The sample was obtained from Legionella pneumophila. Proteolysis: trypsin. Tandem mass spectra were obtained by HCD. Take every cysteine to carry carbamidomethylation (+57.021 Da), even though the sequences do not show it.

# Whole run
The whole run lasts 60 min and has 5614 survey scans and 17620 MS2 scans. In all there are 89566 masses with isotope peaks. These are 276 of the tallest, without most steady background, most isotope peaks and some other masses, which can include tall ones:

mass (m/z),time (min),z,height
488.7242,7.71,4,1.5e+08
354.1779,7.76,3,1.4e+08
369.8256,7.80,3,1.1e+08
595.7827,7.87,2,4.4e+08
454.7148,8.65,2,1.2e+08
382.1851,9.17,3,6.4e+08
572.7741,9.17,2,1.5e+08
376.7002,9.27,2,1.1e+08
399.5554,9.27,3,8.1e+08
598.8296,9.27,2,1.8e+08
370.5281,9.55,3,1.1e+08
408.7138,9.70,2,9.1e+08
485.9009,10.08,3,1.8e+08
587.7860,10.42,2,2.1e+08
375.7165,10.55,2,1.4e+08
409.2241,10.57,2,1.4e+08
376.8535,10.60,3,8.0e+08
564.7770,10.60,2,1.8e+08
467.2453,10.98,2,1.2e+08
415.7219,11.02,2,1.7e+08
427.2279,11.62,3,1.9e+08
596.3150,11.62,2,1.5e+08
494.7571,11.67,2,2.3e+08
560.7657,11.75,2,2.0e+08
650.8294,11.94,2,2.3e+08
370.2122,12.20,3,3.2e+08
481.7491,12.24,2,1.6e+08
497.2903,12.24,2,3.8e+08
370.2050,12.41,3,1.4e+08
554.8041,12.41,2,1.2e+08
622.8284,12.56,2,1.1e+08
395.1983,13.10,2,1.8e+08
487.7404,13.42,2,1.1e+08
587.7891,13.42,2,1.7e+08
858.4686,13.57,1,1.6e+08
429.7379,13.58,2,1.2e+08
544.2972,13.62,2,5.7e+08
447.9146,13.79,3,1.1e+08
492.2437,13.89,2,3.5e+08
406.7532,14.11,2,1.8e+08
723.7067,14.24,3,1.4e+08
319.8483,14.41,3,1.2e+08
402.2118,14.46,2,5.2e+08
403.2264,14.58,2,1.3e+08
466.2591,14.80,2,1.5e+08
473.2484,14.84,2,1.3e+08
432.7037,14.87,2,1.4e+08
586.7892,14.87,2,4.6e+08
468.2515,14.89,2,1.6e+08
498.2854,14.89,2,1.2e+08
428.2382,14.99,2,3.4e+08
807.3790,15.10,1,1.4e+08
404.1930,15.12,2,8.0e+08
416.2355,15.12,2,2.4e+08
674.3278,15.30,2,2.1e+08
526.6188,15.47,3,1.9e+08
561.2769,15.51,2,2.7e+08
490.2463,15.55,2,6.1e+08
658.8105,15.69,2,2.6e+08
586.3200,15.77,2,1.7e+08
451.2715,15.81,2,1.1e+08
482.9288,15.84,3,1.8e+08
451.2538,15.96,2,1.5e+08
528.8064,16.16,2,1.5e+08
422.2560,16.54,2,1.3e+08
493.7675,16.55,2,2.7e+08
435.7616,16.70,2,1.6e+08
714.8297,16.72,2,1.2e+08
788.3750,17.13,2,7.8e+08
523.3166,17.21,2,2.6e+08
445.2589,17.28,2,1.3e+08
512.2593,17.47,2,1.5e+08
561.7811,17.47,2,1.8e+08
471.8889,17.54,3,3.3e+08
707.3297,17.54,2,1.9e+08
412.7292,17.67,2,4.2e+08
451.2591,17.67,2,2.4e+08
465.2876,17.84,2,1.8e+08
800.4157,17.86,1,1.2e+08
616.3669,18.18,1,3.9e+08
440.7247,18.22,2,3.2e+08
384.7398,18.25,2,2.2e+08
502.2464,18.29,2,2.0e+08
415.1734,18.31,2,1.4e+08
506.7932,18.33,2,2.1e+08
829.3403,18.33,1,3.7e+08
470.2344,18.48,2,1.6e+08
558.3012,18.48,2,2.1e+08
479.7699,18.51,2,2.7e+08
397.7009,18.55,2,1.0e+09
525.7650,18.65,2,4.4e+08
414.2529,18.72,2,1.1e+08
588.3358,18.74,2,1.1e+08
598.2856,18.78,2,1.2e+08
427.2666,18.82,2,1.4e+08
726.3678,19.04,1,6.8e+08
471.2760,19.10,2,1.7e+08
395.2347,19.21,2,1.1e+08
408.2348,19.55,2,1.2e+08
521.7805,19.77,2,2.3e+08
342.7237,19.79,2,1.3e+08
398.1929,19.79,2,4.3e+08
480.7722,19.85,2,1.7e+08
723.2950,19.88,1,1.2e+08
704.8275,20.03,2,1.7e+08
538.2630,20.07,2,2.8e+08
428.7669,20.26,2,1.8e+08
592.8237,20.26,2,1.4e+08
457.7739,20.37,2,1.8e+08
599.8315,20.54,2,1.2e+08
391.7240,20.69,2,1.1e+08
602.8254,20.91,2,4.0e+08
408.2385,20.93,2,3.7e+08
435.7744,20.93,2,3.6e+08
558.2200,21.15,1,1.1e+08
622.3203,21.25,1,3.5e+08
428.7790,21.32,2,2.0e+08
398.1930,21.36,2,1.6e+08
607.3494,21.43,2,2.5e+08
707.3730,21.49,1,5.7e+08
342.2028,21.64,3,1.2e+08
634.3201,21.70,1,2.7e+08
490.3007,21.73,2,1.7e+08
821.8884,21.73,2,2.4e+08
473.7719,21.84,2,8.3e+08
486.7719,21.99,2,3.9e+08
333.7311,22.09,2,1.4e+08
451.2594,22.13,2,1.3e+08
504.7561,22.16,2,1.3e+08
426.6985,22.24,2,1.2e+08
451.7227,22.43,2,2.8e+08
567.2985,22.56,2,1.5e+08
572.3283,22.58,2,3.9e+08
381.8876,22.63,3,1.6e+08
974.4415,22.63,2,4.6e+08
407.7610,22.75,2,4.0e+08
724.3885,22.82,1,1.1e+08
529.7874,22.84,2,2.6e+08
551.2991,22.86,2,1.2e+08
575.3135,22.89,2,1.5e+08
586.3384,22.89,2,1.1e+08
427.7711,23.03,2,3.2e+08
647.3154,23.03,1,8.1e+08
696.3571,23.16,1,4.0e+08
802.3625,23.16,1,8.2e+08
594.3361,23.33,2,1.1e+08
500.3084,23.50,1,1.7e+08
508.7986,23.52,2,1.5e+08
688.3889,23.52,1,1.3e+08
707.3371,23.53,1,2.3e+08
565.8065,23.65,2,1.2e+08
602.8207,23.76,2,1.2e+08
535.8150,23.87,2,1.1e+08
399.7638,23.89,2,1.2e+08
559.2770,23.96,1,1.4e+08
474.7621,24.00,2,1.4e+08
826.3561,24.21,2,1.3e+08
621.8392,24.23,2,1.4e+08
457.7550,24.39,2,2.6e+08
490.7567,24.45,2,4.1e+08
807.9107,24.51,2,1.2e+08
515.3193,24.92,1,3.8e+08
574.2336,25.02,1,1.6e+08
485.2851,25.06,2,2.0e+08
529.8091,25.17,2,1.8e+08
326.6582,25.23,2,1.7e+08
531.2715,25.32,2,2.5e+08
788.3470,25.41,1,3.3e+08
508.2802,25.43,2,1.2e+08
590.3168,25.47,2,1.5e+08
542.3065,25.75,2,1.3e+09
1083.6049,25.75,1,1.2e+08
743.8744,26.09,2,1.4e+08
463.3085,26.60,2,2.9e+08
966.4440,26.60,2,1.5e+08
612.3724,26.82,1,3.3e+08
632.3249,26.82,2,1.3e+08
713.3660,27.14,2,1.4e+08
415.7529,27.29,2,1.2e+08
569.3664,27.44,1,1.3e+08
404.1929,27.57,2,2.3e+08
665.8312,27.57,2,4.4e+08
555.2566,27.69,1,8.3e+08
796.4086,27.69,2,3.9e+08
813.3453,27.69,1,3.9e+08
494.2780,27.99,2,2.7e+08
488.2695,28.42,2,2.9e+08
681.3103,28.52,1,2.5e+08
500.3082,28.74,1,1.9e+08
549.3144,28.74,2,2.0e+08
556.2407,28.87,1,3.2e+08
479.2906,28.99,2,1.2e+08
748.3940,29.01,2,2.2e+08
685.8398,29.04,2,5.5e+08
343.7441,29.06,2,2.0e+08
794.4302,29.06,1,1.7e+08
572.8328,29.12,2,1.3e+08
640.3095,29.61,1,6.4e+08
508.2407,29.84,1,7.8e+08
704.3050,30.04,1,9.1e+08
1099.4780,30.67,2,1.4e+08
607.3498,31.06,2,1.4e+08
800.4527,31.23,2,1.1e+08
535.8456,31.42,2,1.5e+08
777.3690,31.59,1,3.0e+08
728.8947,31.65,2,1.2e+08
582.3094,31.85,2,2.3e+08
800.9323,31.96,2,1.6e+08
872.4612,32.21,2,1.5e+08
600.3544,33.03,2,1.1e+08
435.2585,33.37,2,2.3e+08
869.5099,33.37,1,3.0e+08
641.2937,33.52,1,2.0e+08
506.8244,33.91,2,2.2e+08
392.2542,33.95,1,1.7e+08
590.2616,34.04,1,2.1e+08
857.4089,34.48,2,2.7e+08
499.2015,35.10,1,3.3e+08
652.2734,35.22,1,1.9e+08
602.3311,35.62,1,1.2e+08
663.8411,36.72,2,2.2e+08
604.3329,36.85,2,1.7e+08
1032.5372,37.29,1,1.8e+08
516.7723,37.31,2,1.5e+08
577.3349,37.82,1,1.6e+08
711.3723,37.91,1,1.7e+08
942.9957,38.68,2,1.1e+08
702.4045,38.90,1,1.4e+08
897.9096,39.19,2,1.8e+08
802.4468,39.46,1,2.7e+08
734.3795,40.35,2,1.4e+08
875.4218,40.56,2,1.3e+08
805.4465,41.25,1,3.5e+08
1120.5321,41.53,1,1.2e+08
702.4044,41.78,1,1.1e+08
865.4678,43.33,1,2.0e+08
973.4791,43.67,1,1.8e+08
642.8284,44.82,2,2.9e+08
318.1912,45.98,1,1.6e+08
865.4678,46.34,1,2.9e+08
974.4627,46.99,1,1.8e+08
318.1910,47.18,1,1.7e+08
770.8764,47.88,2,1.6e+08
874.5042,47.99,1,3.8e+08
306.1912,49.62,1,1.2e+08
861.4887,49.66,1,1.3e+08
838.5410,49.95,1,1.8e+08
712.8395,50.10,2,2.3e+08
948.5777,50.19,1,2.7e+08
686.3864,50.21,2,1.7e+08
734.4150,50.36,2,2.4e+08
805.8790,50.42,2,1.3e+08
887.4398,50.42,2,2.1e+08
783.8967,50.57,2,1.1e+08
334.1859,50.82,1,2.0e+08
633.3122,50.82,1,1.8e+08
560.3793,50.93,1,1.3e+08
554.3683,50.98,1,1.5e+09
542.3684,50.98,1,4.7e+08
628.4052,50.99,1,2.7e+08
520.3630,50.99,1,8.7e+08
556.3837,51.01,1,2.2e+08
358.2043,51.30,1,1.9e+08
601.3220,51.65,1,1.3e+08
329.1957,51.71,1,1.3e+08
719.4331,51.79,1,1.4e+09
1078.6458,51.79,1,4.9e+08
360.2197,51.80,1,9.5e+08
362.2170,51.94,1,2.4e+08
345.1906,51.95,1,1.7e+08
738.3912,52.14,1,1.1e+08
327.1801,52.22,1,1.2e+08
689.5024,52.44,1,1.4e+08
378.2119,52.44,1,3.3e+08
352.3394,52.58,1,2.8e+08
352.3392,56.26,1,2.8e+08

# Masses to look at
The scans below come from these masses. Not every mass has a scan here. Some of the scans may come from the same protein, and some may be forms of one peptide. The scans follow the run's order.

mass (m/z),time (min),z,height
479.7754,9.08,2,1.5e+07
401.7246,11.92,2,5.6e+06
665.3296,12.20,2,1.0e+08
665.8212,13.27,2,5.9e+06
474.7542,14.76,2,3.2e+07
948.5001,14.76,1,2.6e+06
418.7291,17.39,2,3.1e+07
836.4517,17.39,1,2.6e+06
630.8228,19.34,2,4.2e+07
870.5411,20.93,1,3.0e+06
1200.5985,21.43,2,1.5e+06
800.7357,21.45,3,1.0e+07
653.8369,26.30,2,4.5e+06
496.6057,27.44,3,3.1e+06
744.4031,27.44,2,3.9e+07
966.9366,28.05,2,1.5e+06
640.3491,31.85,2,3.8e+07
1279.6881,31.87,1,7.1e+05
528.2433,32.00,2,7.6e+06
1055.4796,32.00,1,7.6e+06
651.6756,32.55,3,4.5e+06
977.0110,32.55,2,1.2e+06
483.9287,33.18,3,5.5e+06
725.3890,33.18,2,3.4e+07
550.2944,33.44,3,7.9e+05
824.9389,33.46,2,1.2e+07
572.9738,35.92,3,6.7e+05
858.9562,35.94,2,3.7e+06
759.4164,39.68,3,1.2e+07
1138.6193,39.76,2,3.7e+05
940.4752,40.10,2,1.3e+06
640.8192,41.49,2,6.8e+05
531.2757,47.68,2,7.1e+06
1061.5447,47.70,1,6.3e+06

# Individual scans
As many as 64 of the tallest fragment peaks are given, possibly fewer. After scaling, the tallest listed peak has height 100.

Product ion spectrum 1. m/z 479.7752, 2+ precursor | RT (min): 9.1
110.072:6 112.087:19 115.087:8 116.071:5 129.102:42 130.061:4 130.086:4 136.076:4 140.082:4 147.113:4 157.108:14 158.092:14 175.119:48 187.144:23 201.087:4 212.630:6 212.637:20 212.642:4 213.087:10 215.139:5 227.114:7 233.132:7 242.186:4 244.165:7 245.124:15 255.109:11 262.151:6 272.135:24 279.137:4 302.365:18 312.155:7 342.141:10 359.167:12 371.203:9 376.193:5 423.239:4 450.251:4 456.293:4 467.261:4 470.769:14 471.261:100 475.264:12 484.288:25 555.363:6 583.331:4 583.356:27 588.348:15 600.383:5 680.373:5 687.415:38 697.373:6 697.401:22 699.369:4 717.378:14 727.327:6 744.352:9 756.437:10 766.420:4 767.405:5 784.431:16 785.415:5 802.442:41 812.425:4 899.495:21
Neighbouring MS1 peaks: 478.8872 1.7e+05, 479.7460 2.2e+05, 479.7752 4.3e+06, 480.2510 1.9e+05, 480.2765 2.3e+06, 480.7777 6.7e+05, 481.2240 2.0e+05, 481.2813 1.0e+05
Leading candidate: RDVIVNSR
Conf.: almost certain, 99%
Source protein: Outer membrane protein TolC (lpg0699, Q5ZXN2)
Matched peaks:
- parent-NH3++, 471.261
- y_1, 175.119
- y_7, 802.442
- y_6, 687.415
- b_5, 583.356
- b_4, 484.288
- b_2, 272.135
- b_6, 697.401
- immonium R-NH3, 112.087
- b_7, 784.431
- y_5, 588.348
- y_2-NH3, 245.124
- y_1-H2O, 157.108
- y_1-NH3, 158.092
- parent-H2O++, 470.769
- y_4, 475.264
- y_3-NH3, 359.167
- b_2-NH3, 255.109
- a_7, 756.437
- b_3, 371.203
- y_2, 262.151
- a_5, 555.363
- b_6-NH3, 680.373
- y_3, 376.193
- b_7-NH3, 767.405
- y_7-NH3, 785.415
- a_4, 456.293
- b_4-NH3, 467.261
- b_7-H2O, 766.420

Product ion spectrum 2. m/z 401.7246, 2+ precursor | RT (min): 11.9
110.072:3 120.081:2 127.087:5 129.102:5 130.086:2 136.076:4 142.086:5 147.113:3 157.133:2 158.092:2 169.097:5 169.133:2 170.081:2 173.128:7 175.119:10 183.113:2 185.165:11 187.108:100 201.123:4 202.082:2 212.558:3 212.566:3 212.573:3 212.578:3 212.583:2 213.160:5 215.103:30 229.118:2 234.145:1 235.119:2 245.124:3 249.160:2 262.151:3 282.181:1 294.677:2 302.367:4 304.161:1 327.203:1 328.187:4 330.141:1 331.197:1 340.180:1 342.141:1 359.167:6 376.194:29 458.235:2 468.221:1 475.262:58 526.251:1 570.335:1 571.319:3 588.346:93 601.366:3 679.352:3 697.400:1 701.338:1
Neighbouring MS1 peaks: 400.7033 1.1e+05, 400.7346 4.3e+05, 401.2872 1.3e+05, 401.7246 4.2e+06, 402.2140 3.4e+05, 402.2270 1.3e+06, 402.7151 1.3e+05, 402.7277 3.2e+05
Compared with scan 1, the neutral mass is about 156.10 Da lighter. The peaks in common include scan 1's y_1, y_2, y_3, y_4 and y_5. Shifted by that mass: that scan's b_3 to 215.103 (b_2 here), b_4 to 328.187 (b_3 here).
Leading candidate: DVIVNSR
Conf.: highly likely, 90%
Source protein: Outer membrane protein TolC (lpg0699, Q5ZXN2)
Matched peaks:
- a_2, 187.108
- y_5, 588.346
- y_4, 475.262
- b_2, 215.103
- y_3, 376.194
- int VI-CO, 185.165
- y_1, 175.119
- y_3-NH3, 359.167
- int VI, 213.160
- b_3, 328.187
- y_2-NH3, 245.124
- y_2, 262.151
- y_5-NH3, 571.319
- y_1-NH3, 158.092
- y_4-NH3, 458.235
- y_5++, 294.677
- int NS, 202.082
- int IVN, 327.203
- y_5-H2O, 570.335

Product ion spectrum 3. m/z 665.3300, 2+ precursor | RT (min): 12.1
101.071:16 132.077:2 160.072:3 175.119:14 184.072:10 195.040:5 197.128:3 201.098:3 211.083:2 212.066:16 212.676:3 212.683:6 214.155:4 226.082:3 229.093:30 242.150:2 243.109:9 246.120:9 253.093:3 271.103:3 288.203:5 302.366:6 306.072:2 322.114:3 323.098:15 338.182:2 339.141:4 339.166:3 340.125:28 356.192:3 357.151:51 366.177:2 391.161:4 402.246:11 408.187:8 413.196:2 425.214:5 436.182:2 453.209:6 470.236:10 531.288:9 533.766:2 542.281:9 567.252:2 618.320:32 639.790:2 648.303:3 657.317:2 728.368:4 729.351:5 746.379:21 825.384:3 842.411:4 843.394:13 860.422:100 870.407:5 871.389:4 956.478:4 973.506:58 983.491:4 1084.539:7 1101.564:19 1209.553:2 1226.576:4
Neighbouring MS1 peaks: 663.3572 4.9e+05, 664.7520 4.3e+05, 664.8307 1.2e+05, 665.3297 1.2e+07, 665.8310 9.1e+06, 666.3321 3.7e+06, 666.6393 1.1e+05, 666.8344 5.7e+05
Leading candidate: NNQINQSENLR
Conf.: almost certain, 99%
Source protein: Outer membrane protein TolC (lpg0699, Q5ZXN2)
Matched peaks:
- y_7, 860.422
- y_8, 973.506
- b_3, 357.151
- y_5, 618.320
- b_2, 229.093
- b_3-NH3, 340.125
- y_6, 746.379
- y_9, 1101.564
- immonium Q, 101.071
- b_2-NH3, 212.066
- y_1, 175.119
- y_7-NH3, 843.394
- y_3, 402.246
- b_4, 470.236
- int NQ, 243.109
- y_4, 531.288
- y_9-H2O++, 542.281
- y_9-NH3, 1084.539
- b_4-NH3, 453.209
- y_2, 288.203
- y_6-NH3, 729.351
- int QI-CO, 214.155
- y_8-NH3, 956.478
- y_7-H2O, 842.411
- b_3-H2O, 339.141
- y_6-H2O, 728.368
- int NQI, 356.192
- a_2, 201.098
- b_5-NH3, 567.252
- b_2-H2O, 211.083
- int QI, 242.150

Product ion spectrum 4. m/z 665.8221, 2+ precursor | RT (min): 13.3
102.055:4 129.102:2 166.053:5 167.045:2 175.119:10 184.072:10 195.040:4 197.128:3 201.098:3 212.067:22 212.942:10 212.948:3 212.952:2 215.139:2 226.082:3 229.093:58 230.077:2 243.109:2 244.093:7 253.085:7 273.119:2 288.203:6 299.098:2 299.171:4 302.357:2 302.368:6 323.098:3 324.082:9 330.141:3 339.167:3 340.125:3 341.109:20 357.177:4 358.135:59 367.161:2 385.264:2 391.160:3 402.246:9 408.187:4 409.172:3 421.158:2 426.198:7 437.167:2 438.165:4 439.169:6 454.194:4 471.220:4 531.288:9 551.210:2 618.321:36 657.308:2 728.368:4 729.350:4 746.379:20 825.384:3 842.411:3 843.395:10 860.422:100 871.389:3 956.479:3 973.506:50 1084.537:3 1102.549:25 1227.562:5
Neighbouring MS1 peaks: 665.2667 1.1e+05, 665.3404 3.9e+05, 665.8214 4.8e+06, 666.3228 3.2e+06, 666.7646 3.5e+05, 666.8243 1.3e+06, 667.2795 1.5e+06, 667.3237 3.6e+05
Against scan 3, the neutral mass is about 0.98 Da heavier. Shared peaks include that scan's y_1, y_2, y_3, y_4, y_5, y_6, y_7 and y_8. Moved by the same mass: scan 3's b_3 to 358.135, b_4 to 471.220, y_9 to 1102.549.
Leading candidate: NNQ[+0.9840]INQSENLR
Conf.: almost certain, 99%
Source protein: Outer membrane protein TolC (lpg0699, Q5ZXN2)
Matched peaks:
- y_7, 860.422
- b_3, 358.135
- b_2, 229.093
- y_8, 973.506
- y_5, 618.321
- y_9, 1102.549
- b_2-NH3, 212.067
- b_3-NH3, 341.109
- y_6, 746.379
- y_1, 175.119
- y_7-NH3, 843.395
- y_4, 531.288
- y_3, 402.246
- int NQ[+0.9840], 244.093
- y_2, 288.203
- y_6-H2O, 728.368
- b_4-NH3, 454.194
- int NQ[+0.9840]I, 357.177
- b_4, 471.220
- immonium E, 102.055
- y_6-NH3, 729.350
- b_3-H2O, 340.125
- y_8-NH3, 956.479
- a_2, 201.098
- y_7-H2O, 842.411
- y_9-H2O, 1084.537
- a_3, 330.141
- int NQ, 243.109
- parent-NH3++, 657.308

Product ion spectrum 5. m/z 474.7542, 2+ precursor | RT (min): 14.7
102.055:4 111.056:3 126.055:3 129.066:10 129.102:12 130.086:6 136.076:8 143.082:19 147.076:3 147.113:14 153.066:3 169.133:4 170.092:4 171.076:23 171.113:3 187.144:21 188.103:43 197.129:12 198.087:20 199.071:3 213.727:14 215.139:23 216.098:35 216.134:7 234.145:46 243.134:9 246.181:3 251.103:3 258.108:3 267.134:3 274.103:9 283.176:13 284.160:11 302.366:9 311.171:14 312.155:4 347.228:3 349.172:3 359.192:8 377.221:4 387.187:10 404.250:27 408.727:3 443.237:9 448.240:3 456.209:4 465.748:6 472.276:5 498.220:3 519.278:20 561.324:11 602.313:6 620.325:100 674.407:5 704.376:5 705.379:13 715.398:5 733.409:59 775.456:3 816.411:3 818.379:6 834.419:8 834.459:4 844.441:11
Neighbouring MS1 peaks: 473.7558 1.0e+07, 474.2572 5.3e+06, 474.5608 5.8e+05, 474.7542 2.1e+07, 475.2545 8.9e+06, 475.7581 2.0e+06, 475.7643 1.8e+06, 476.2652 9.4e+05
Leading candidate: NTITDGISK
Conf.: almost certain, 99%
Source protein: Outer membrane protein TolC (lpg0699, Q5ZXN2)
Matched peaks:
- y_6, 620.325
- y_7, 733.409
- y_2, 234.145
- a_2, 188.103
- b_2, 216.098
- y_4, 404.250
- int TI, 215.139
- int TI-CO, 187.144
- b_2-H2O, 198.087
- y_5, 519.278
- b_3-H2O, 311.171
- y_1, 147.113
- int TI-H2O, 197.129
- y_1-H2O, 129.102
- int ITDG, 387.187
- int TDG, 274.103
- y_2-H2O, 216.134
- parent-H2O++, 465.748
- y_1-NH3, 130.086
- y_6-H2O, 602.313
- y_7-H2O, 715.398
- y_8, 834.459
- b_3-NH3, 312.155
- b_2-NH3, 199.071
- y_3, 347.228
- y_8-H2O++, 408.727
- int GI, 171.113

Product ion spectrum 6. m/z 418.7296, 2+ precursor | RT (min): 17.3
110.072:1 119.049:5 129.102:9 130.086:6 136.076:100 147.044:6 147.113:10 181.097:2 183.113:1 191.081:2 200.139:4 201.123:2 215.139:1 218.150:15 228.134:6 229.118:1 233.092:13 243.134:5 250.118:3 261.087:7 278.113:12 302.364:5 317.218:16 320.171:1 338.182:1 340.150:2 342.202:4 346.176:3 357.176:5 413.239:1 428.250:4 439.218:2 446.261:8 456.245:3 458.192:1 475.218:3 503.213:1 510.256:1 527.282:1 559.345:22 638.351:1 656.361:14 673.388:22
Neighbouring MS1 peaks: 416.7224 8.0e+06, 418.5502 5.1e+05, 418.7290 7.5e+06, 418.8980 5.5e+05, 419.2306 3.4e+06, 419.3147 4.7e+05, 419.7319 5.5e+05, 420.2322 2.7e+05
Leading candidate: YNLEVAK
Conf.: almost certain, 99%
Source protein: Outer membrane protein TolC (lpg0699, Q5ZXN2)
Matched peaks:
- immonium Y, 136.076
- y_6, 673.388
- y_5, 559.345
- y_3, 317.218
- y_2, 218.150
- y_6-NH3, 656.361
- b_2, 278.113
- y_1, 147.113
- y_1-H2O, 129.102
- y_4, 446.261
- b_2-NH3, 261.087
- int NL, 228.134
- y_1-NH3, 130.086
- int LE, 243.134
- int NLE, 357.176
- int LEV, 342.202
- y_2-H2O, 200.139
- y_4-H2O, 428.250
- a_2, 250.118
- int NLEV, 456.245
- y_2-NH3, 201.123
- int LEVA, 413.239
- b_4-NH3, 503.213
- int LE-CO, 215.139
- int EV, 229.118

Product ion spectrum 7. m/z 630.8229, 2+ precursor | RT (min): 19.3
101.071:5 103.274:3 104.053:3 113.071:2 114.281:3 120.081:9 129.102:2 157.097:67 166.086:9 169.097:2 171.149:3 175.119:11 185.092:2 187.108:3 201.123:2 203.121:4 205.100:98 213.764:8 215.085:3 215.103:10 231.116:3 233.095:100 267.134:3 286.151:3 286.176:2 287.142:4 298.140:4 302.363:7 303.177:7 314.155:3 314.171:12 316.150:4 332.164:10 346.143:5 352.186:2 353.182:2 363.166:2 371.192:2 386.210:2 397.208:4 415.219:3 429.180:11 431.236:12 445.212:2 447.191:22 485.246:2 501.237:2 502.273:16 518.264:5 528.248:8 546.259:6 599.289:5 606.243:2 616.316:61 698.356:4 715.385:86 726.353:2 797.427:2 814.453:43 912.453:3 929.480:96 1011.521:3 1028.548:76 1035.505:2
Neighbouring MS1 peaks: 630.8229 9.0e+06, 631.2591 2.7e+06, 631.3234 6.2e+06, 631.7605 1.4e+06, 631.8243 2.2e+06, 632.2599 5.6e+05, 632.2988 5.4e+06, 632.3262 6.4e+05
Leading candidate: TMVDVVNAQQR
Conf.: almost certain, 99%
Source protein: Outer membrane protein TolC (lpg0699, Q5ZXN2)
Matched peaks:
- b_2, 233.095
- a_2, 205.100
- y_8, 929.480
- y_6, 715.385
- y_9, 1028.548
- y_5, 616.316
- y_7, 814.453
- b_4, 447.191
- y_4, 502.273
- int VDV, 314.171
- y_3, 431.236
- b_4-H2O, 429.180
- y_1, 175.119
- int VD, 215.103
- b_3, 332.164
- b_5-H2O, 528.248
- y_2, 303.177
- b_5, 546.259
- int MVD, 346.143
- immonium Q, 101.071
- a_5, 518.264
- y_5-NH3, 599.289
- int MV-CO, 203.121
- y_6-NH3, 698.356
- int VD-CO, 187.108
- y_2-NH3, 286.151
- y_8-NH3, 912.453
- y_9-NH3, 1011.521
- immonium M, 104.053
- int MV, 231.116
- b_3-H2O, 314.155
- b_2-H2O, 215.085
- int MVDV, 445.212
- y_4-NH3, 485.246
- y_7-NH3, 797.427

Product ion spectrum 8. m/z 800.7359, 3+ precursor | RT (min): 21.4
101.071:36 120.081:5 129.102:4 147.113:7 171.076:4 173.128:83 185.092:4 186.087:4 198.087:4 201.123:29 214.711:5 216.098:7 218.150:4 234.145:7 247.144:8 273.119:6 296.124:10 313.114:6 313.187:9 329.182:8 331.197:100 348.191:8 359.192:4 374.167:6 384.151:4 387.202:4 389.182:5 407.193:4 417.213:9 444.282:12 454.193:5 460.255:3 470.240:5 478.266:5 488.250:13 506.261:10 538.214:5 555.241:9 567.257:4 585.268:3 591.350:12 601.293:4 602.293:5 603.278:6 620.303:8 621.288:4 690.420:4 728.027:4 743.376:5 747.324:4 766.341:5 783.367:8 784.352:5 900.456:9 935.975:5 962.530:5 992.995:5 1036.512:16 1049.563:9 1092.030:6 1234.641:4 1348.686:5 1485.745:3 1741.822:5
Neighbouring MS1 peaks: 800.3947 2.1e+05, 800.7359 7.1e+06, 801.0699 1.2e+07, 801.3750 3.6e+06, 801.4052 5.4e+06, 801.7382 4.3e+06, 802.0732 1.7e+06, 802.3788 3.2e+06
Leading candidate: SLQSNASQVHNNASGNTVFIPSK
Conf.: almost certain, 99%
Source protein: Outer membrane protein TolC (lpg0699, Q5ZXN2)
Matched peaks:
- y_3, 331.197
- a_2, 173.128
- immonium Q, 101.071
- b_2, 201.123
- y_20++, 1036.512
- y_4, 444.282
- y_5, 591.350
- y_3-H2O, 313.187
- y_10, 1049.563
- y_17++, 900.456
- int VF, 247.144
- b_3, 329.182
- int TVF, 348.191
- y_2, 234.145
- y_1, 147.113
- int QS, 216.098
- y_21-NH3++, 1092.030
- int SNA, 273.119
- y_14++, 743.376
- y_9, 962.530
- y_19++, 992.995
- y_18++, 935.975
- immonium F, 120.081
- y_13, 1348.686
- int QS-H2O, 198.087
- int NA, 186.087
- y_6, 690.420
- y_1-H2O, 129.102
- int PS, 185.092
- b_6, 601.293
- y_12, 1234.641
- y_14, 1485.745

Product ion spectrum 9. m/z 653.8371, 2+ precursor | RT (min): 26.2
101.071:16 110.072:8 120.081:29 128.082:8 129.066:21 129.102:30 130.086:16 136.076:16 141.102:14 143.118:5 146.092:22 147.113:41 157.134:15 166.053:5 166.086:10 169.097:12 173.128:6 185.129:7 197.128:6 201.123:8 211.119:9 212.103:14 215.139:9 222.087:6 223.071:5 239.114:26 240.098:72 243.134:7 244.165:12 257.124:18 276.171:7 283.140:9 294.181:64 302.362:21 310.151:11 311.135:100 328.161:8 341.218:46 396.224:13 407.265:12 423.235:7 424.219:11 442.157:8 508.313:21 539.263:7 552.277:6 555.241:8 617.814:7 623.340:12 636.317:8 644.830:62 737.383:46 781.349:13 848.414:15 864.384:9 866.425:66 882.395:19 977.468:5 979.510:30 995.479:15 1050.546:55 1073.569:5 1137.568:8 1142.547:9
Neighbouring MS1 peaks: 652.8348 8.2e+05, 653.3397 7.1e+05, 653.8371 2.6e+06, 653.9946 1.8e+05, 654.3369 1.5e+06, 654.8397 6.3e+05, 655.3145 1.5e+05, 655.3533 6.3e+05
Leading candidate: QQALENDTIFK
Conf.: almost certain, 99%
Source protein: Outer membrane protein TolC (lpg0699, Q5ZXN2)
Matched peaks:
- b_3-NH3, 311.135
- b_2-NH3, 240.098
- y_7, 866.425
- y_2, 294.181
- parent-H2O++, 644.830
- y_9, 1050.546
- y_6, 737.383
- y_1, 147.113
- y_8, 979.510
- y_1-H2O, 129.102
- immonium F, 120.081
- b_2-H2O, 239.114
- y_4, 508.313
- b_8-H2O, 882.395
- b_2, 257.124
- y_1-NH3, 130.086
- a_1, 101.071
- b_9-H2O, 995.479
- int AL-CO, 157.134
- y_7-H2O, 848.414
- b_7-H2O, 781.349
- y_3, 407.265
- y_5, 623.340
- b_4-NH3, 424.219
- b_3-H2O, 310.151
- b_10-H2O, 1142.547
- int TI, 215.139
- b_3, 328.161
- int AL, 185.129
- int LE, 243.134
- b_4-H2O, 423.235
- y_2-H2O, 276.171
- int TI-H2O, 197.128
- b_5-H2O, 552.277

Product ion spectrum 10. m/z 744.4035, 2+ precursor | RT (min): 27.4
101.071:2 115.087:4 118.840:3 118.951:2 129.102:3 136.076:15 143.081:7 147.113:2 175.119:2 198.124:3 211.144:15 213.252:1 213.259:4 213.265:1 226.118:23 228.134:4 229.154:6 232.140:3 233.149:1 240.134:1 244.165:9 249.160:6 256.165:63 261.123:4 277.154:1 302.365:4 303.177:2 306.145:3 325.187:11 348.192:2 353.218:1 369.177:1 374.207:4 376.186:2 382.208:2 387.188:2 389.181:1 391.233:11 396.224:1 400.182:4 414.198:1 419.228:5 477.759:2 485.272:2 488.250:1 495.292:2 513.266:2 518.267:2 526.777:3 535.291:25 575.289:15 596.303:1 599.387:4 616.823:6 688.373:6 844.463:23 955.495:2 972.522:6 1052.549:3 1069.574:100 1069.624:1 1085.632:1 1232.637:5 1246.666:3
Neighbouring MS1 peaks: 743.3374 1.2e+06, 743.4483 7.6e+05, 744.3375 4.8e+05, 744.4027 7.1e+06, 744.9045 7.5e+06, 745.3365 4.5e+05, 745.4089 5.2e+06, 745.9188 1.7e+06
Leading candidate: AALYPQVGLGSQAGR
Conf.: almost certain, 99%
Source protein: Outer membrane protein TolC (lpg0699, Q5ZXN2)
Matched peaks:
- y_11, 1069.574
- b_3, 256.165
- y_11++, 535.291
- int PQ, 226.118
- y_9, 844.463
- immonium Y, 136.076
- y_6, 575.289
- a_4, 391.233
- int PQV, 325.187
- b_2, 143.081
- y_10, 972.522
- y_12++, 616.823
- y_7, 688.373
- int LY-CO, 249.160
- y_12, 1232.637
- b_4, 419.228
- a_2, 115.087
- int YP, 261.123
- int QV, 228.134
- int LYP, 374.207
- y_11-NH3++, 526.777
- int PQ-CO, 198.124
- y_2, 232.140
- y_11-NH3, 1052.549
- y_5, 518.267
- y_10-NH3, 955.495
- immonium Q, 101.071
- int PQVG, 382.208
- y_1, 175.119
- y_3, 303.177
- int ALY, 348.192
- int PQVGL, 495.292
- y_10-H2O++, 477.759
- int YPQV, 488.250
- int YPQ, 389.181
- int LY, 277.154

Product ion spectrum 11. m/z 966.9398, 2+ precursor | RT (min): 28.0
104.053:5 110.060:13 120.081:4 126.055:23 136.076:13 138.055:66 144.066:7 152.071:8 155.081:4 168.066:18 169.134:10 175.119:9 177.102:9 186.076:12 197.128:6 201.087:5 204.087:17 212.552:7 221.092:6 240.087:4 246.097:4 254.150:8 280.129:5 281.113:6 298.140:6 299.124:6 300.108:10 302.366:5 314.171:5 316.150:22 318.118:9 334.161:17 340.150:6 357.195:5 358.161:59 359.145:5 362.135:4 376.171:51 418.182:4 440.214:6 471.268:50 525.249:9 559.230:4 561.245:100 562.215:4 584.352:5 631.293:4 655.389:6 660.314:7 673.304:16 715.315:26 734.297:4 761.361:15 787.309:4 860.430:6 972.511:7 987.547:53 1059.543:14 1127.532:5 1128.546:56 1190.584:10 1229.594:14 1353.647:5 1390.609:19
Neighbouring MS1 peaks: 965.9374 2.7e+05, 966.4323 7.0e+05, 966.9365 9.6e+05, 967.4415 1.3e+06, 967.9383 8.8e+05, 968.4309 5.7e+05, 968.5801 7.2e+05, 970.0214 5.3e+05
Leading candidate: EAYDTYMSSTEAIPQAR
Conf.: highly likely, 90%
Source protein: Outer membrane protein TolC (lpg0699, Q5ZXN2)
Matched peaks:
- y_4, 471.268
- y_10, 1059.543
- immonium Y, 136.076
- y_11, 1190.584
- y_1, 175.119
- y_9, 972.511
- y_6, 655.389
- immonium M, 104.053
- y_12, 1353.647
- b_2, 201.087
- y_5, 584.352
- b_5-H2O, 562.215

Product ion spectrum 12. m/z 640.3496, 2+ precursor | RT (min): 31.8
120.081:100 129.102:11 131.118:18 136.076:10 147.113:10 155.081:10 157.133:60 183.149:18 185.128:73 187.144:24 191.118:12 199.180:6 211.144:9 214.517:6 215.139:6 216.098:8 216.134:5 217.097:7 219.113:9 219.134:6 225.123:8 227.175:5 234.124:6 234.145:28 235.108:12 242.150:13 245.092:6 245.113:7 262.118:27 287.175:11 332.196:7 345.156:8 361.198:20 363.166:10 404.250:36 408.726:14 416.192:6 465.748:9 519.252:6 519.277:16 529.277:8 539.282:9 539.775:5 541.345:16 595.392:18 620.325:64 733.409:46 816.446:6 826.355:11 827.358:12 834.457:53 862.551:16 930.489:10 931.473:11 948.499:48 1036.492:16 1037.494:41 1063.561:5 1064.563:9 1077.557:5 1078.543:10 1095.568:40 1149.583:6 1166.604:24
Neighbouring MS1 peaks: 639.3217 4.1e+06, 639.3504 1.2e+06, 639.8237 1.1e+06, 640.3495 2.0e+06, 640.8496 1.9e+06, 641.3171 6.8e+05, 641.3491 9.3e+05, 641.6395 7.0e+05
Compared with scan 5, the neutral mass is about 331.19 Da heavier. Recurring here: that scan's y_1, y_2, y_4, y_5, y_6, y_7 and y_8.
Leading candidate: IAFNTITDGISK
Conf.: almost certain, 99%
Source protein: Outer membrane protein TolC (lpg0699, Q5ZXN2)
Matched peaks:
- immonium F, 120.081
- b_2, 185.128
- y_6, 620.325
- a_2, 157.133
- y_8, 834.457
- y_9, 948.499
- y_7, 733.409
- y_10, 1095.568
- y_4, 404.250
- y_2, 234.145
- int FN, 262.118
- int TI-CO, 187.144
- y_11, 1166.604
- y_5, 519.277
- y_8-H2O++, 408.726
- int AF-CO, 191.118
- y_9-NH3, 931.473
- y_1-H2O, 129.102
- int FNT, 363.166
- y_9-H2O, 930.489
- y_10-NH3, 1078.543
- y_1, 147.113
- y_9-H2O++, 465.748
- y_10-H2O++, 539.282
- int AF, 219.113
- b_5-H2O, 529.277
- int FNT-H2O, 345.156
- int NT, 216.098
- b_3, 332.196
- y_8-H2O, 816.446
- int TI, 215.139
- int FN-CO, 234.124
- y_11-NH3, 1149.583
- y_2-H2O, 216.134
- y_10-NH3++, 539.775
- y_10-H2O, 1077.557

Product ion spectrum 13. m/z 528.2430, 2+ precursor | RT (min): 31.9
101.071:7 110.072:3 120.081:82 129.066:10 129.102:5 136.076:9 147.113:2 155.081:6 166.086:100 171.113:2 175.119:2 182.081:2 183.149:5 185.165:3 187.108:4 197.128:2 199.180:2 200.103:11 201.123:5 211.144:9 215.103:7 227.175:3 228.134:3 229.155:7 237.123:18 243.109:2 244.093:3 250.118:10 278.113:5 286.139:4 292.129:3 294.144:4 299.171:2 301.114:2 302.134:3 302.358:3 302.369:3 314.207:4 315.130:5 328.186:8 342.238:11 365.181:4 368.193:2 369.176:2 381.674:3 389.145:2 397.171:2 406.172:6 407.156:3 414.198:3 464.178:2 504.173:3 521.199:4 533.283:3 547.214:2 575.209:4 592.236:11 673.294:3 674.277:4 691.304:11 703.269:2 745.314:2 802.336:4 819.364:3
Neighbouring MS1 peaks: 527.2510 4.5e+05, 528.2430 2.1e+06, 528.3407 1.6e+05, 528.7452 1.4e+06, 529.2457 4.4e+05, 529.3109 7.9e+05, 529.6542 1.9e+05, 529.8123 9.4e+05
Leading candidate: NYQDAVAGAF
Conf.: almost certain, 99%
Source protein: Outer membrane protein TolC (lpg0699, Q5ZXN2)
Matched peaks:
- y_1, 166.086
- immonium F, 120.081
- y_2, 237.123
- b_6, 691.304
- b_5, 592.236
- int AGA, 200.103
- int AG, 129.066
- a_2, 250.118
- immonium Y, 136.076
- immonium Q, 101.071
- b_3, 406.172
- int QDA, 315.130
- b_2, 278.113
- b_5-NH3, 575.209
- b_6-NH3, 674.277
- y_4, 365.181
- b_8-NH3, 802.336
- b_4, 521.199
- y_3, 294.144
- int DAV, 286.139
- int QD, 244.093
- b_8, 819.364
- int YQ, 292.129
- int VAG, 228.134
- b_6-H2O, 673.294
- int QDAV, 414.198
- int YQD, 407.156
- b_4-NH3, 504.173
- b_3-NH3, 389.145
- int AV, 171.113
- int AVAG, 299.171
- b_7-NH3, 745.314

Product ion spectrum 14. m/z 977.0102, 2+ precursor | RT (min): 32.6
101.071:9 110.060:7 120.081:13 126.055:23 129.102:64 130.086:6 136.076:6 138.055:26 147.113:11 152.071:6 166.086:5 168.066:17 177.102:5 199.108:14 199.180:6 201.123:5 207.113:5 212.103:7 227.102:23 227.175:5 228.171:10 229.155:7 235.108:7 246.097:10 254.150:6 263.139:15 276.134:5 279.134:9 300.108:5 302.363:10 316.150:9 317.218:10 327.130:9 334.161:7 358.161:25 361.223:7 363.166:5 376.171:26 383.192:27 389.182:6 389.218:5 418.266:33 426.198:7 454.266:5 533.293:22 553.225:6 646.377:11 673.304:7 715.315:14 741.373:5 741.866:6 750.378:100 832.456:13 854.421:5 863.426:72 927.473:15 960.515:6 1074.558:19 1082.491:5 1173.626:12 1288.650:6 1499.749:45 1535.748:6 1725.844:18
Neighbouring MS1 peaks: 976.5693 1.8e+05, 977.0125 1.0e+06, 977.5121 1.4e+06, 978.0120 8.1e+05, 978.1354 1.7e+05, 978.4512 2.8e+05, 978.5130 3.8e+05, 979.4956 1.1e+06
Leading candidate: VKPEPNDVNQWIDTGLK
Conf.: almost certain, 99%
Source protein: Outer membrane protein TolC (lpg0699, Q5ZXN2)
Matched peaks:
- y_13++, 750.378
- y_15++, 863.426
- y_1-H2O, 129.102
- y_13, 1499.749
- y_4, 418.266
- int PE, 227.102
- y_5, 533.293
- y_9, 1074.558
- y_15, 1725.844
- y_16++, 927.473
- int PE-CO, 199.108
- y_7, 832.456
- y_10, 1173.626
- y_1, 147.113
- y_6, 646.377
- b_2, 228.171
- y_3, 317.218
- int PND, 327.130
- immonium Q, 101.071
- int PN, 212.103
- int PNDV, 426.198
- y_11, 1288.650
- int PEPND, 553.225
- y_8, 960.515
- y_13-NH3++, 741.866
- b_13, 1535.748
- y_1-NH3, 130.086
- y_15-H2O++, 854.421
- b_4, 454.266
- y_13-H2O++, 741.373

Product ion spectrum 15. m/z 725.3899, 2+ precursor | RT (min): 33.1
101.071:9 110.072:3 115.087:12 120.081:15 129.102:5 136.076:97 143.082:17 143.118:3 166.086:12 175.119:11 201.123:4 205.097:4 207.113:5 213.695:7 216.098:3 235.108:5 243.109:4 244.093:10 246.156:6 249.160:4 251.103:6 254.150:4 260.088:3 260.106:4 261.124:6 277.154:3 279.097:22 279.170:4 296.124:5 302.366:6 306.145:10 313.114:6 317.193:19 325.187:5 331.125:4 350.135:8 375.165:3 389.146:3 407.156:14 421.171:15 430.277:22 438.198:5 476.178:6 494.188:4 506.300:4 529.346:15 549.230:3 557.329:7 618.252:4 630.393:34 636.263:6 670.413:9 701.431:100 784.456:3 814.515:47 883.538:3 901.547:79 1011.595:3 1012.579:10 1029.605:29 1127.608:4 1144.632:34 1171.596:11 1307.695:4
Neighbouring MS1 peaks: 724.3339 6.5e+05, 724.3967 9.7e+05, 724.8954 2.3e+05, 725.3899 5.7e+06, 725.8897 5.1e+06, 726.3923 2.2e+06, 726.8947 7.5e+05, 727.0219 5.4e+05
Leading candidate: AAYDQSIATVIAAR
Conf.: almost certain, 99%
Source protein: Outer membrane protein TolC (lpg0699, Q5ZXN2)
Matched peaks:
- y_7, 701.431
- immonium Y, 136.076
- y_9, 901.547
- y_8, 814.515
- y_11, 1144.632
- y_6, 630.393
- y_10, 1029.605
- y_4, 430.277
- int YD, 279.097
- y_3, 317.193
- b_2, 143.082
- b_4, 421.171
- y_5, 529.346
- int YDQ, 407.156
- a_2, 115.087
- y_1, 175.119
- b_3, 306.145
- int DQ, 244.093
- y_10-NH3, 1012.579
- immonium Q, 101.071
- int AYD, 350.135
- int DQS-H2O, 313.114
- y_2, 246.156
- b_6, 636.263
- int YD-CO, 251.103
- int AY-CO, 207.113
- int AY, 235.108
- y_11-NH3, 1127.608
- y_12, 1307.695
- int YDQS, 494.188
- b_6-H2O, 618.252
- int SI, 201.123
- int DQS, 331.125
- y_10-H2O++, 506.300
- y_9-H2O, 883.538
- int QS, 216.098
- b_5, 549.230
- y_10-H2O, 1011.595

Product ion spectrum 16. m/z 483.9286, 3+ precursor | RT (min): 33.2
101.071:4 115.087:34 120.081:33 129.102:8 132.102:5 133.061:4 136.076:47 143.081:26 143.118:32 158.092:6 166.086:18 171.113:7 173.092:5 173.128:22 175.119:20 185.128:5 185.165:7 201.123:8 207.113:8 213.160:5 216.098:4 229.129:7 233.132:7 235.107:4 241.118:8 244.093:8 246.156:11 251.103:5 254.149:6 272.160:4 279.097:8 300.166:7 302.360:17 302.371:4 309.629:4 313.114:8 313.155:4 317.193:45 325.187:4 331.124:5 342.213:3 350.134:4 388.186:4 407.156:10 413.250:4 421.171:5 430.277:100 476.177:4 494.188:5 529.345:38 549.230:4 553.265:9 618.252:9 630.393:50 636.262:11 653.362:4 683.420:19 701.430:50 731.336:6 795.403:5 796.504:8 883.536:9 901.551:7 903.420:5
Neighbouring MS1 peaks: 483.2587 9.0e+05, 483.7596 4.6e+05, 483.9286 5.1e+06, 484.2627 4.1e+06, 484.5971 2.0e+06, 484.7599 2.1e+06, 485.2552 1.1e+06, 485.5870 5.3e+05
The same neutral mass as scan 15, at another charge and at about the same time. Shared peaks include scan 15's y_1, y_2, y_3, y_4, y_5, y_6, y_7 and y_9.
Leading candidate: AAYDQSIATVIAAR
Conf.: almost certain, 99%
Source protein: Outer membrane protein TolC (lpg0699, Q5ZXN2)
Matched peaks:
- y_4, 430.277
- y_7, 701.430
- y_6, 630.393
- immonium Y, 136.076
- y_3, 317.193
- y_5, 529.345
- a_2, 115.087
- b_2, 143.081
- int SI-CO, 173.128
- y_1, 175.119
- y_7-H2O, 683.420
- y_2, 246.156
- b_6, 636.262
- int YDQ, 407.156
- y_9-H2O, 883.536
- b_6-H2O, 618.252
- int DQ, 244.093
- int YD, 279.097
- int DQS-H2O, 313.114
- int SI, 201.123
- y_8-H2O, 796.504
- int AY-CO, 207.113
- int VI-CO, 185.165
- y_3-NH3, 300.166
- y_2-NH3, 229.129
- y_9, 901.551
- int SIA-H2O, 254.149
- b_7-H2O, 731.336
- y_1-NH3, 158.092
- int DQS, 331.124
- int VI, 213.160
- b_4, 421.171
- int IA, 185.128
- int YD-CO, 251.103
- b_9-H2O, 903.420
- int YDQS, 494.188
- int AT, 173.092
- immonium Q, 101.071
- int QS, 216.098
- int AY, 235.107
- y_4-NH3, 413.250
- int AYD, 350.134
- b_5, 549.230
- int SIA, 272.160
- y_7-H2O++, 342.213

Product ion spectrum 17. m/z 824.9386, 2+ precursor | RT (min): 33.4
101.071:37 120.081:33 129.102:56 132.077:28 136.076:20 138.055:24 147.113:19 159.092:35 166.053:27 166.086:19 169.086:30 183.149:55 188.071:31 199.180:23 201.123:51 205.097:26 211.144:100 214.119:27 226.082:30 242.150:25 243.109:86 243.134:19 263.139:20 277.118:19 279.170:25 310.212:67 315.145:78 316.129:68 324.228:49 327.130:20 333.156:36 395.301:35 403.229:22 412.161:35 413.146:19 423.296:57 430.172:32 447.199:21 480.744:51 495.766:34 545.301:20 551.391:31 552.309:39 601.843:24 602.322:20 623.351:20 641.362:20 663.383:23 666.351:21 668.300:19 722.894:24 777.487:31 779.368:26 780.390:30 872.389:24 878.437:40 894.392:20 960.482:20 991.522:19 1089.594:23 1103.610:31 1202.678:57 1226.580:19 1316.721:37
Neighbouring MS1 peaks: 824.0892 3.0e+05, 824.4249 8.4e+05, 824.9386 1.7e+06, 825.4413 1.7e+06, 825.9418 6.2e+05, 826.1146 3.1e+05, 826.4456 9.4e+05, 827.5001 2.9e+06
Leading candidate: IPLVKPEPNDVNQW
Conf.: almost certain, 99%
Source protein: Outer membrane protein TolC (lpg0699, Q5ZXN2)
Matched peaks:
- b_2, 211.144
- y_2-H2O, 315.145
- y_2-NH3, 316.129
- int PLV, 310.212
- b_4, 423.296
- b_11, 1202.678
- a_2, 183.149
- b_3, 324.228
- b_10++, 552.309
- b_12, 1316.721
- immonium Q, 101.071
- y_2, 333.156
- a_4, 395.301
- immonium W, 159.092
- y_3-NH3, 430.172
- b_5, 551.391
- b_7, 777.487
- b_10, 1103.610
- y_1, 205.097
- b_13++, 722.894
- b_11++, 601.843
- y_7, 872.389
- y_3, 447.199
- int PND, 327.130
- y_10, 1226.580
- int PNDVNQ, 668.300

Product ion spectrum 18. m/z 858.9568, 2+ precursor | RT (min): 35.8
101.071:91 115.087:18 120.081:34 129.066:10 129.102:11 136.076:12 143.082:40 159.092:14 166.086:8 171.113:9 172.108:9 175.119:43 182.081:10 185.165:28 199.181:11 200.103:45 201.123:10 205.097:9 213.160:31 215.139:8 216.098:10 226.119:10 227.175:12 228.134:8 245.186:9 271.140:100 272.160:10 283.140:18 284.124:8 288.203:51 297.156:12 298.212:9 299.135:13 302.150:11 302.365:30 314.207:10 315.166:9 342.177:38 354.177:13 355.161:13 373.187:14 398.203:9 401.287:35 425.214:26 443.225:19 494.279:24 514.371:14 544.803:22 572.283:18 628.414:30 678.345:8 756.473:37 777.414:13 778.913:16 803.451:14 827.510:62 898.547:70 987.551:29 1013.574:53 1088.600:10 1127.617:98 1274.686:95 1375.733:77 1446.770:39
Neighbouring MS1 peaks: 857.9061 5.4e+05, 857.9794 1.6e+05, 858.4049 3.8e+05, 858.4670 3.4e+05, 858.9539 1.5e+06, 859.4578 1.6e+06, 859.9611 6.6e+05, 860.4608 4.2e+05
Leading candidate: AAQATFNDAAQNLILR
Conf.: almost certain, 99%
Source protein: Outer membrane protein TolC (lpg0699, Q5ZXN2)
Matched peaks:
- b_3, 271.140
- y_10, 1127.617
- y_11, 1274.686
- immonium Q, 101.071
- y_12, 1375.733
- y_8, 898.547
- y_7, 827.510
- y_9, 1013.574
- y_2, 288.203
- int AQ, 200.103
- y_1, 175.119
- b_2, 143.082
- y_13, 1446.770
- b_4, 342.177
- y_6, 756.473
- y_3, 401.287
- immonium F, 120.081
- y_5, 628.414
- b_5-H2O, 425.214
- b_5, 443.225
- a_2, 115.087
- b_6-H2O, 572.283
- y_14-H2O++, 778.913
- y_4, 514.371
- int LI, 227.175
- int LI-CO, 199.181
- int AQ-CO, 172.108
- int NL, 228.134

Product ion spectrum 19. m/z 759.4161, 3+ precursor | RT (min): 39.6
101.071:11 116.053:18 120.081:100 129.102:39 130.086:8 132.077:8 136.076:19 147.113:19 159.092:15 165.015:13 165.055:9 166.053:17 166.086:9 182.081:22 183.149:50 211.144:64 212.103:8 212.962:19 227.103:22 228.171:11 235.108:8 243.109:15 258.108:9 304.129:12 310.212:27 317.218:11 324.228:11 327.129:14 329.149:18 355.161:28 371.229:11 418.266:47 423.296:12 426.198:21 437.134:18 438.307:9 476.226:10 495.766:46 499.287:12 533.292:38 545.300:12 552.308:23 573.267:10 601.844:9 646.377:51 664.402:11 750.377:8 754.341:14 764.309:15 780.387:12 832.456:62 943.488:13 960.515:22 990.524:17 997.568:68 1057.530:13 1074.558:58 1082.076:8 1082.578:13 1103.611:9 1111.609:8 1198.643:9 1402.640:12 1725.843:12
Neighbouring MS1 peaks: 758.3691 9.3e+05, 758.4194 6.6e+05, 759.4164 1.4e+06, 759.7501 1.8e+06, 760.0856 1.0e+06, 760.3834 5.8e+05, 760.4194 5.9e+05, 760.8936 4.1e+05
Relative to scan 14, this peptide measures about 323.22 Da heavier. The peaks in common include that scan's y_4, y_5, y_6, y_7, y_8, y_9, y_13++ and y_15.
Leading candidate: IPLVKPEPNDVNQWIDTGLK
Conf.: almost certain, 99%
Source protein: Outer membrane protein TolC (lpg0699, Q5ZXN2)
Matched peaks:
- b_2, 211.144
- y_7, 832.456
- y_9, 1074.558
- y_6, 646.377
- a_2, 183.149
- y_4, 418.266
- y_1-H2O, 129.102
- y_5, 533.292
- int PLV, 310.212
- b_10++, 552.308
- int PE, 227.103
- y_8, 960.515
- int PNDV, 426.198
- y_1, 147.113
- int NQ, 243.109
- immonium W, 159.092
- int PND, 327.129
- y_19++ 13C, 1082.578
- y_9-NH3, 1057.530
- y_8-NH3, 943.488
- b_4, 423.296
- y_15, 1725.843
- b_3, 324.228
- y_3, 317.218
- immonium Q, 101.071
- int PLVKPE, 664.402
- int VK, 228.171
- int PLVK, 438.307
- b_11++, 601.844
- b_10, 1103.611
- y_1-NH3, 130.086
- y_13++, 750.377
- y_19++, 1082.076
- int PN, 212.103

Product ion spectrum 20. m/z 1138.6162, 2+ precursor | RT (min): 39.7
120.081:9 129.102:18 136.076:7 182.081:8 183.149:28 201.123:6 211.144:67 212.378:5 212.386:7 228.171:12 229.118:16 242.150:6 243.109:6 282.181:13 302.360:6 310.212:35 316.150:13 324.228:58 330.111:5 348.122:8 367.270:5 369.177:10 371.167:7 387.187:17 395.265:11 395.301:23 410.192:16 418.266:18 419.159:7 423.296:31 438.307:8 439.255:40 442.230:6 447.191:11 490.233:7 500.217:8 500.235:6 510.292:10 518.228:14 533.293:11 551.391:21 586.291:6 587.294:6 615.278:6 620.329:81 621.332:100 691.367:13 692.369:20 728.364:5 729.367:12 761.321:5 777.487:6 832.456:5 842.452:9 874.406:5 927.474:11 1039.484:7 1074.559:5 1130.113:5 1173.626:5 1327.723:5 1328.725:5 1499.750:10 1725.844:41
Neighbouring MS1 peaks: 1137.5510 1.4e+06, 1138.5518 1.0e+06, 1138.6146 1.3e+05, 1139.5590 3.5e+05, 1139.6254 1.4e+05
The same neutral mass as scan 19, at another charge and at about the same time. The peaks in common include that scan's b_2, b_3, b_4, y_4, y_5, y_7, y_9 and y_15.
Leading candidate: IPLVKPEPNDVNQWIDTGLK
Conf.: almost certain, 99%
Source protein: Outer membrane protein TolC (lpg0699, Q5ZXN2)
Matched peaks:
- b_2, 211.144
- b_3, 324.228
- y_15, 1725.844
- int PLV, 310.212
- b_4, 423.296
- a_2, 183.149
- a_4, 395.301
- b_5, 551.391
- y_1-H2O, 129.102
- y_4, 418.266
- int IDTG, 387.187
- y_5, 533.293
- y_16++, 927.474
- y_13, 1499.750
- int PLVK, 438.307
- b_7, 777.487
- parent-NH3++, 1130.113
- y_7, 832.456
- y_10, 1173.626
- y_9, 1074.559

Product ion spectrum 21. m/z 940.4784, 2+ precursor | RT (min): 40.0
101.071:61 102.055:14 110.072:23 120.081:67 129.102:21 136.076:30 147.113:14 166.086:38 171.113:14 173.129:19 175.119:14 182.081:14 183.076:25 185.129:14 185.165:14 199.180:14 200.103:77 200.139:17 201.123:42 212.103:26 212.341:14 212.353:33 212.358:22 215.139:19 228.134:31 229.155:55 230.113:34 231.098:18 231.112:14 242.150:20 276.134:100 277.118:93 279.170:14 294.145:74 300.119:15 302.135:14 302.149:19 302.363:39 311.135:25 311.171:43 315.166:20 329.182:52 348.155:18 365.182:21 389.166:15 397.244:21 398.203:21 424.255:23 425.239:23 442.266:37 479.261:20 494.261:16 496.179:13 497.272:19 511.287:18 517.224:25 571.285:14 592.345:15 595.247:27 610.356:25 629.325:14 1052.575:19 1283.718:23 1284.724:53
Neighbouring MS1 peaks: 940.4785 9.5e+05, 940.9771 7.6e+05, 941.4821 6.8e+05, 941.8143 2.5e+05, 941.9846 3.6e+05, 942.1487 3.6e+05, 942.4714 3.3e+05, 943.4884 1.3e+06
Leading candidate: QTVISVQNSLQSTEAQF
Conf.: highly likely, 90%
Source protein: Outer membrane protein TolC (lpg0699, Q5ZXN2)
Matched peaks:
- y_2-H2O, 276.134
- y_2-NH3, 277.118
- y_2, 294.145
- immonium F, 120.081
- a_1, 101.071
- b_3, 329.182
- b_3-H2O, 311.171
- y_1, 166.086
- b_4, 442.266
- b_2, 230.113
- b_2-H2O, 212.103
- b_6-H2O, 610.356
- b_4-H2O, 424.255
- b_4-NH3, 425.239
- y_3, 365.182
- int SVQ, 315.166
- b_10-H2O, 1052.575
- y_3-NH3, 348.155
- b_5-H2O, 511.287
- int STEA, 389.166
- immonium E, 102.055
- int TEA, 302.135

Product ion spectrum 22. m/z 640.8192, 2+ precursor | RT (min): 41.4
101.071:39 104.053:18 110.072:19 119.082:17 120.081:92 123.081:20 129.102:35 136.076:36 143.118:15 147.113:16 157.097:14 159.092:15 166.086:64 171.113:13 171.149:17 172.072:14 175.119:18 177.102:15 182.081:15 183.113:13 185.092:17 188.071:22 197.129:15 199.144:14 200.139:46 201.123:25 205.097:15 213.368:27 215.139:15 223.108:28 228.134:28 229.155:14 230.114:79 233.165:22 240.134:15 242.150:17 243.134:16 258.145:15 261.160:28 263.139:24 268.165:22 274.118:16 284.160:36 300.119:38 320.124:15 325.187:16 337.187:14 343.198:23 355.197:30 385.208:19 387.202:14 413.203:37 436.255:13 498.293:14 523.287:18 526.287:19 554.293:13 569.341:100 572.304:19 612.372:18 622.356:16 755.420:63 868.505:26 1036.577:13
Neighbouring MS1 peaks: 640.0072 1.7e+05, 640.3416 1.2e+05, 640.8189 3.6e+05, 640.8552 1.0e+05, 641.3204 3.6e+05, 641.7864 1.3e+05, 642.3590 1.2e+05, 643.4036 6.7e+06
Leading candidate: no reliable match

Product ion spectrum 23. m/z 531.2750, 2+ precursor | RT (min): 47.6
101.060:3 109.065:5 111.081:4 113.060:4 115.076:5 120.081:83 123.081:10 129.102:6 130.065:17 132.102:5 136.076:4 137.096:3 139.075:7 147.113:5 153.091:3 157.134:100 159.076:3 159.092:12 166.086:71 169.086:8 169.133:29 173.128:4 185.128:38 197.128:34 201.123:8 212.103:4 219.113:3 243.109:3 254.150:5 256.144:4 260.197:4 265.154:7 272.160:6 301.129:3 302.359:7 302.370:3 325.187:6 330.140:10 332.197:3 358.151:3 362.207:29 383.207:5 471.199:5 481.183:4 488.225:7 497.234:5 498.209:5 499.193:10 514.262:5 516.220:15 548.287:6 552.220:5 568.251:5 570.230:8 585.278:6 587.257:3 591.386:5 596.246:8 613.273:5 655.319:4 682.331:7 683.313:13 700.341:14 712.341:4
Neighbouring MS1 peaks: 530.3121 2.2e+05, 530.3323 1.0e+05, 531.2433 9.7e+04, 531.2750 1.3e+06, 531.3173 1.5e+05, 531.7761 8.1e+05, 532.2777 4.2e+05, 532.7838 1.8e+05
Leading candidate: AISAGNWPVF
Conf.: almost certain, 99%
Source protein: Outer membrane protein TolC (lpg0699, Q5ZXN2)
Matched peaks:
- a_2, 157.134
- immonium F, 120.081
- y_1, 166.086
- b_2, 185.128
- int PV, 197.128
- int PV-CO, 169.133
- y_3, 362.207
- b_7, 700.341
- b_7-NH3, 683.313
- immonium W, 159.092
- int SAGN, 330.140
- int IS, 201.123
- y_2, 265.154
- b_7-H2O, 682.331
- b_4-H2O, 325.187
- y_4, 548.287
- b_3, 272.160
- b_3-H2O, 254.150
- int WPV, 383.207
- b_6, 514.262
- b_6-NH3, 497.234
- int IS-CO, 173.128
- int SA, 159.076
- int AGN, 243.109
- int GNW, 358.151
- int NW, 301.129

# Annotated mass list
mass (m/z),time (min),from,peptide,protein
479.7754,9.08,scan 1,RDVIVNSR,Outer membrane protein TolC (Q5ZXN2)
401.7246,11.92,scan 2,DVIVNSR,Outer membrane protein TolC (Q5ZXN2)
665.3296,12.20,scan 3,NNQINQSENLR,Outer membrane protein TolC (Q5ZXN2)
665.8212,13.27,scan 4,NNQ[+0.9840]INQSENLR,Outer membrane protein TolC (Q5ZXN2)
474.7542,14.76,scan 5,NTITDGISK,Outer membrane protein TolC (Q5ZXN2)
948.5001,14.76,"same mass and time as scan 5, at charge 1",NTITDGISK,Outer membrane protein TolC (Q5ZXN2)
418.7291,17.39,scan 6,YNLEVAK,Outer membrane protein TolC (Q5ZXN2)
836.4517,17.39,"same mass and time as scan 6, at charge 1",YNLEVAK,Outer membrane protein TolC (Q5ZXN2)
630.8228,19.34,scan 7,TMVDVVNAQQR,Outer membrane protein TolC (Q5ZXN2)
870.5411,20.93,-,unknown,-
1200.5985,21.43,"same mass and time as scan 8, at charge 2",SLQSNASQVHNNASGNTVFIPSK,Outer membrane protein TolC (Q5ZXN2)
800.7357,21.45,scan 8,SLQSNASQVHNNASGNTVFIPSK,Outer membrane protein TolC (Q5ZXN2)
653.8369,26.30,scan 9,QQALENDTIFK,Outer membrane protein TolC (Q5ZXN2)
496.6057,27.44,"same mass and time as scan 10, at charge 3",AALYPQVGLGSQAGR,Outer membrane protein TolC (Q5ZXN2)
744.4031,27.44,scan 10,AALYPQVGLGSQAGR,Outer membrane protein TolC (Q5ZXN2)
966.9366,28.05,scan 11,EAYDTYMSSTEAIPQAR,Outer membrane protein TolC (Q5ZXN2)
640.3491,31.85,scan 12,IAFNTITDGISK,Outer membrane protein TolC (Q5ZXN2)
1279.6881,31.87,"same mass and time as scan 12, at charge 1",IAFNTITDGISK,Outer membrane protein TolC (Q5ZXN2)
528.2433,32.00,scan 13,NYQDAVAGAF,Outer membrane protein TolC (Q5ZXN2)
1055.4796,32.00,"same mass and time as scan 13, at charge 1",NYQDAVAGAF,Outer membrane protein TolC (Q5ZXN2)
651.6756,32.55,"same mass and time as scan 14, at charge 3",VKPEPNDVNQWIDTGLK,Outer membrane protein TolC (Q5ZXN2)
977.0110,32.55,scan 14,VKPEPNDVNQWIDTGLK,Outer membrane protein TolC (Q5ZXN2)
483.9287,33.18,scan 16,AAYDQSIATVIAAR,Outer membrane protein TolC (Q5ZXN2)
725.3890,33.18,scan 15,AAYDQSIATVIAAR,Outer membrane protein TolC (Q5ZXN2)
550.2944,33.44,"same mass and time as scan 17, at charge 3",IPLVKPEPNDVNQW,Outer membrane protein TolC (Q5ZXN2)
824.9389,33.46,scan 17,IPLVKPEPNDVNQW,Outer membrane protein TolC (Q5ZXN2)
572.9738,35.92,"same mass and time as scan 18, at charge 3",AAQATFNDAAQNLILR,Outer membrane protein TolC (Q5ZXN2)
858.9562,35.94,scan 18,AAQATFNDAAQNLILR,Outer membrane protein TolC (Q5ZXN2)
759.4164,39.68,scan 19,IPLVKPEPNDVNQWIDTGLK,Outer membrane protein TolC (Q5ZXN2)
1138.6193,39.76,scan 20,IPLVKPEPNDVNQWIDTGLK,Outer membrane protein TolC (Q5ZXN2)
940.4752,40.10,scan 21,QTVISVQNSLQSTEAQF,Outer membrane protein TolC (Q5ZXN2)
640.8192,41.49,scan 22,unknown,-
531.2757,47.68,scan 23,AISAGNWPVF,Outer membrane protein TolC (Q5ZXN2)
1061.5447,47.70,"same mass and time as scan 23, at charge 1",AISAGNWPVF,Outer membrane protein TolC (Q5ZXN2)

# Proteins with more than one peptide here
- Scans 1, 2, 3, 4, 5, 6, 7, 8, 9, 10, 11, 12, 13, 14, 15, 16, 17, 18, 19, 20, 21 and 23: 19 peptides of Outer membrane protein TolC (lpg0699, Q5ZXN2). These scans cover residues 28-80, 117-132, 183-207, 225-244, 254-260, 265-297, 340-359, 365-381 and 387-397 of its 455 residues.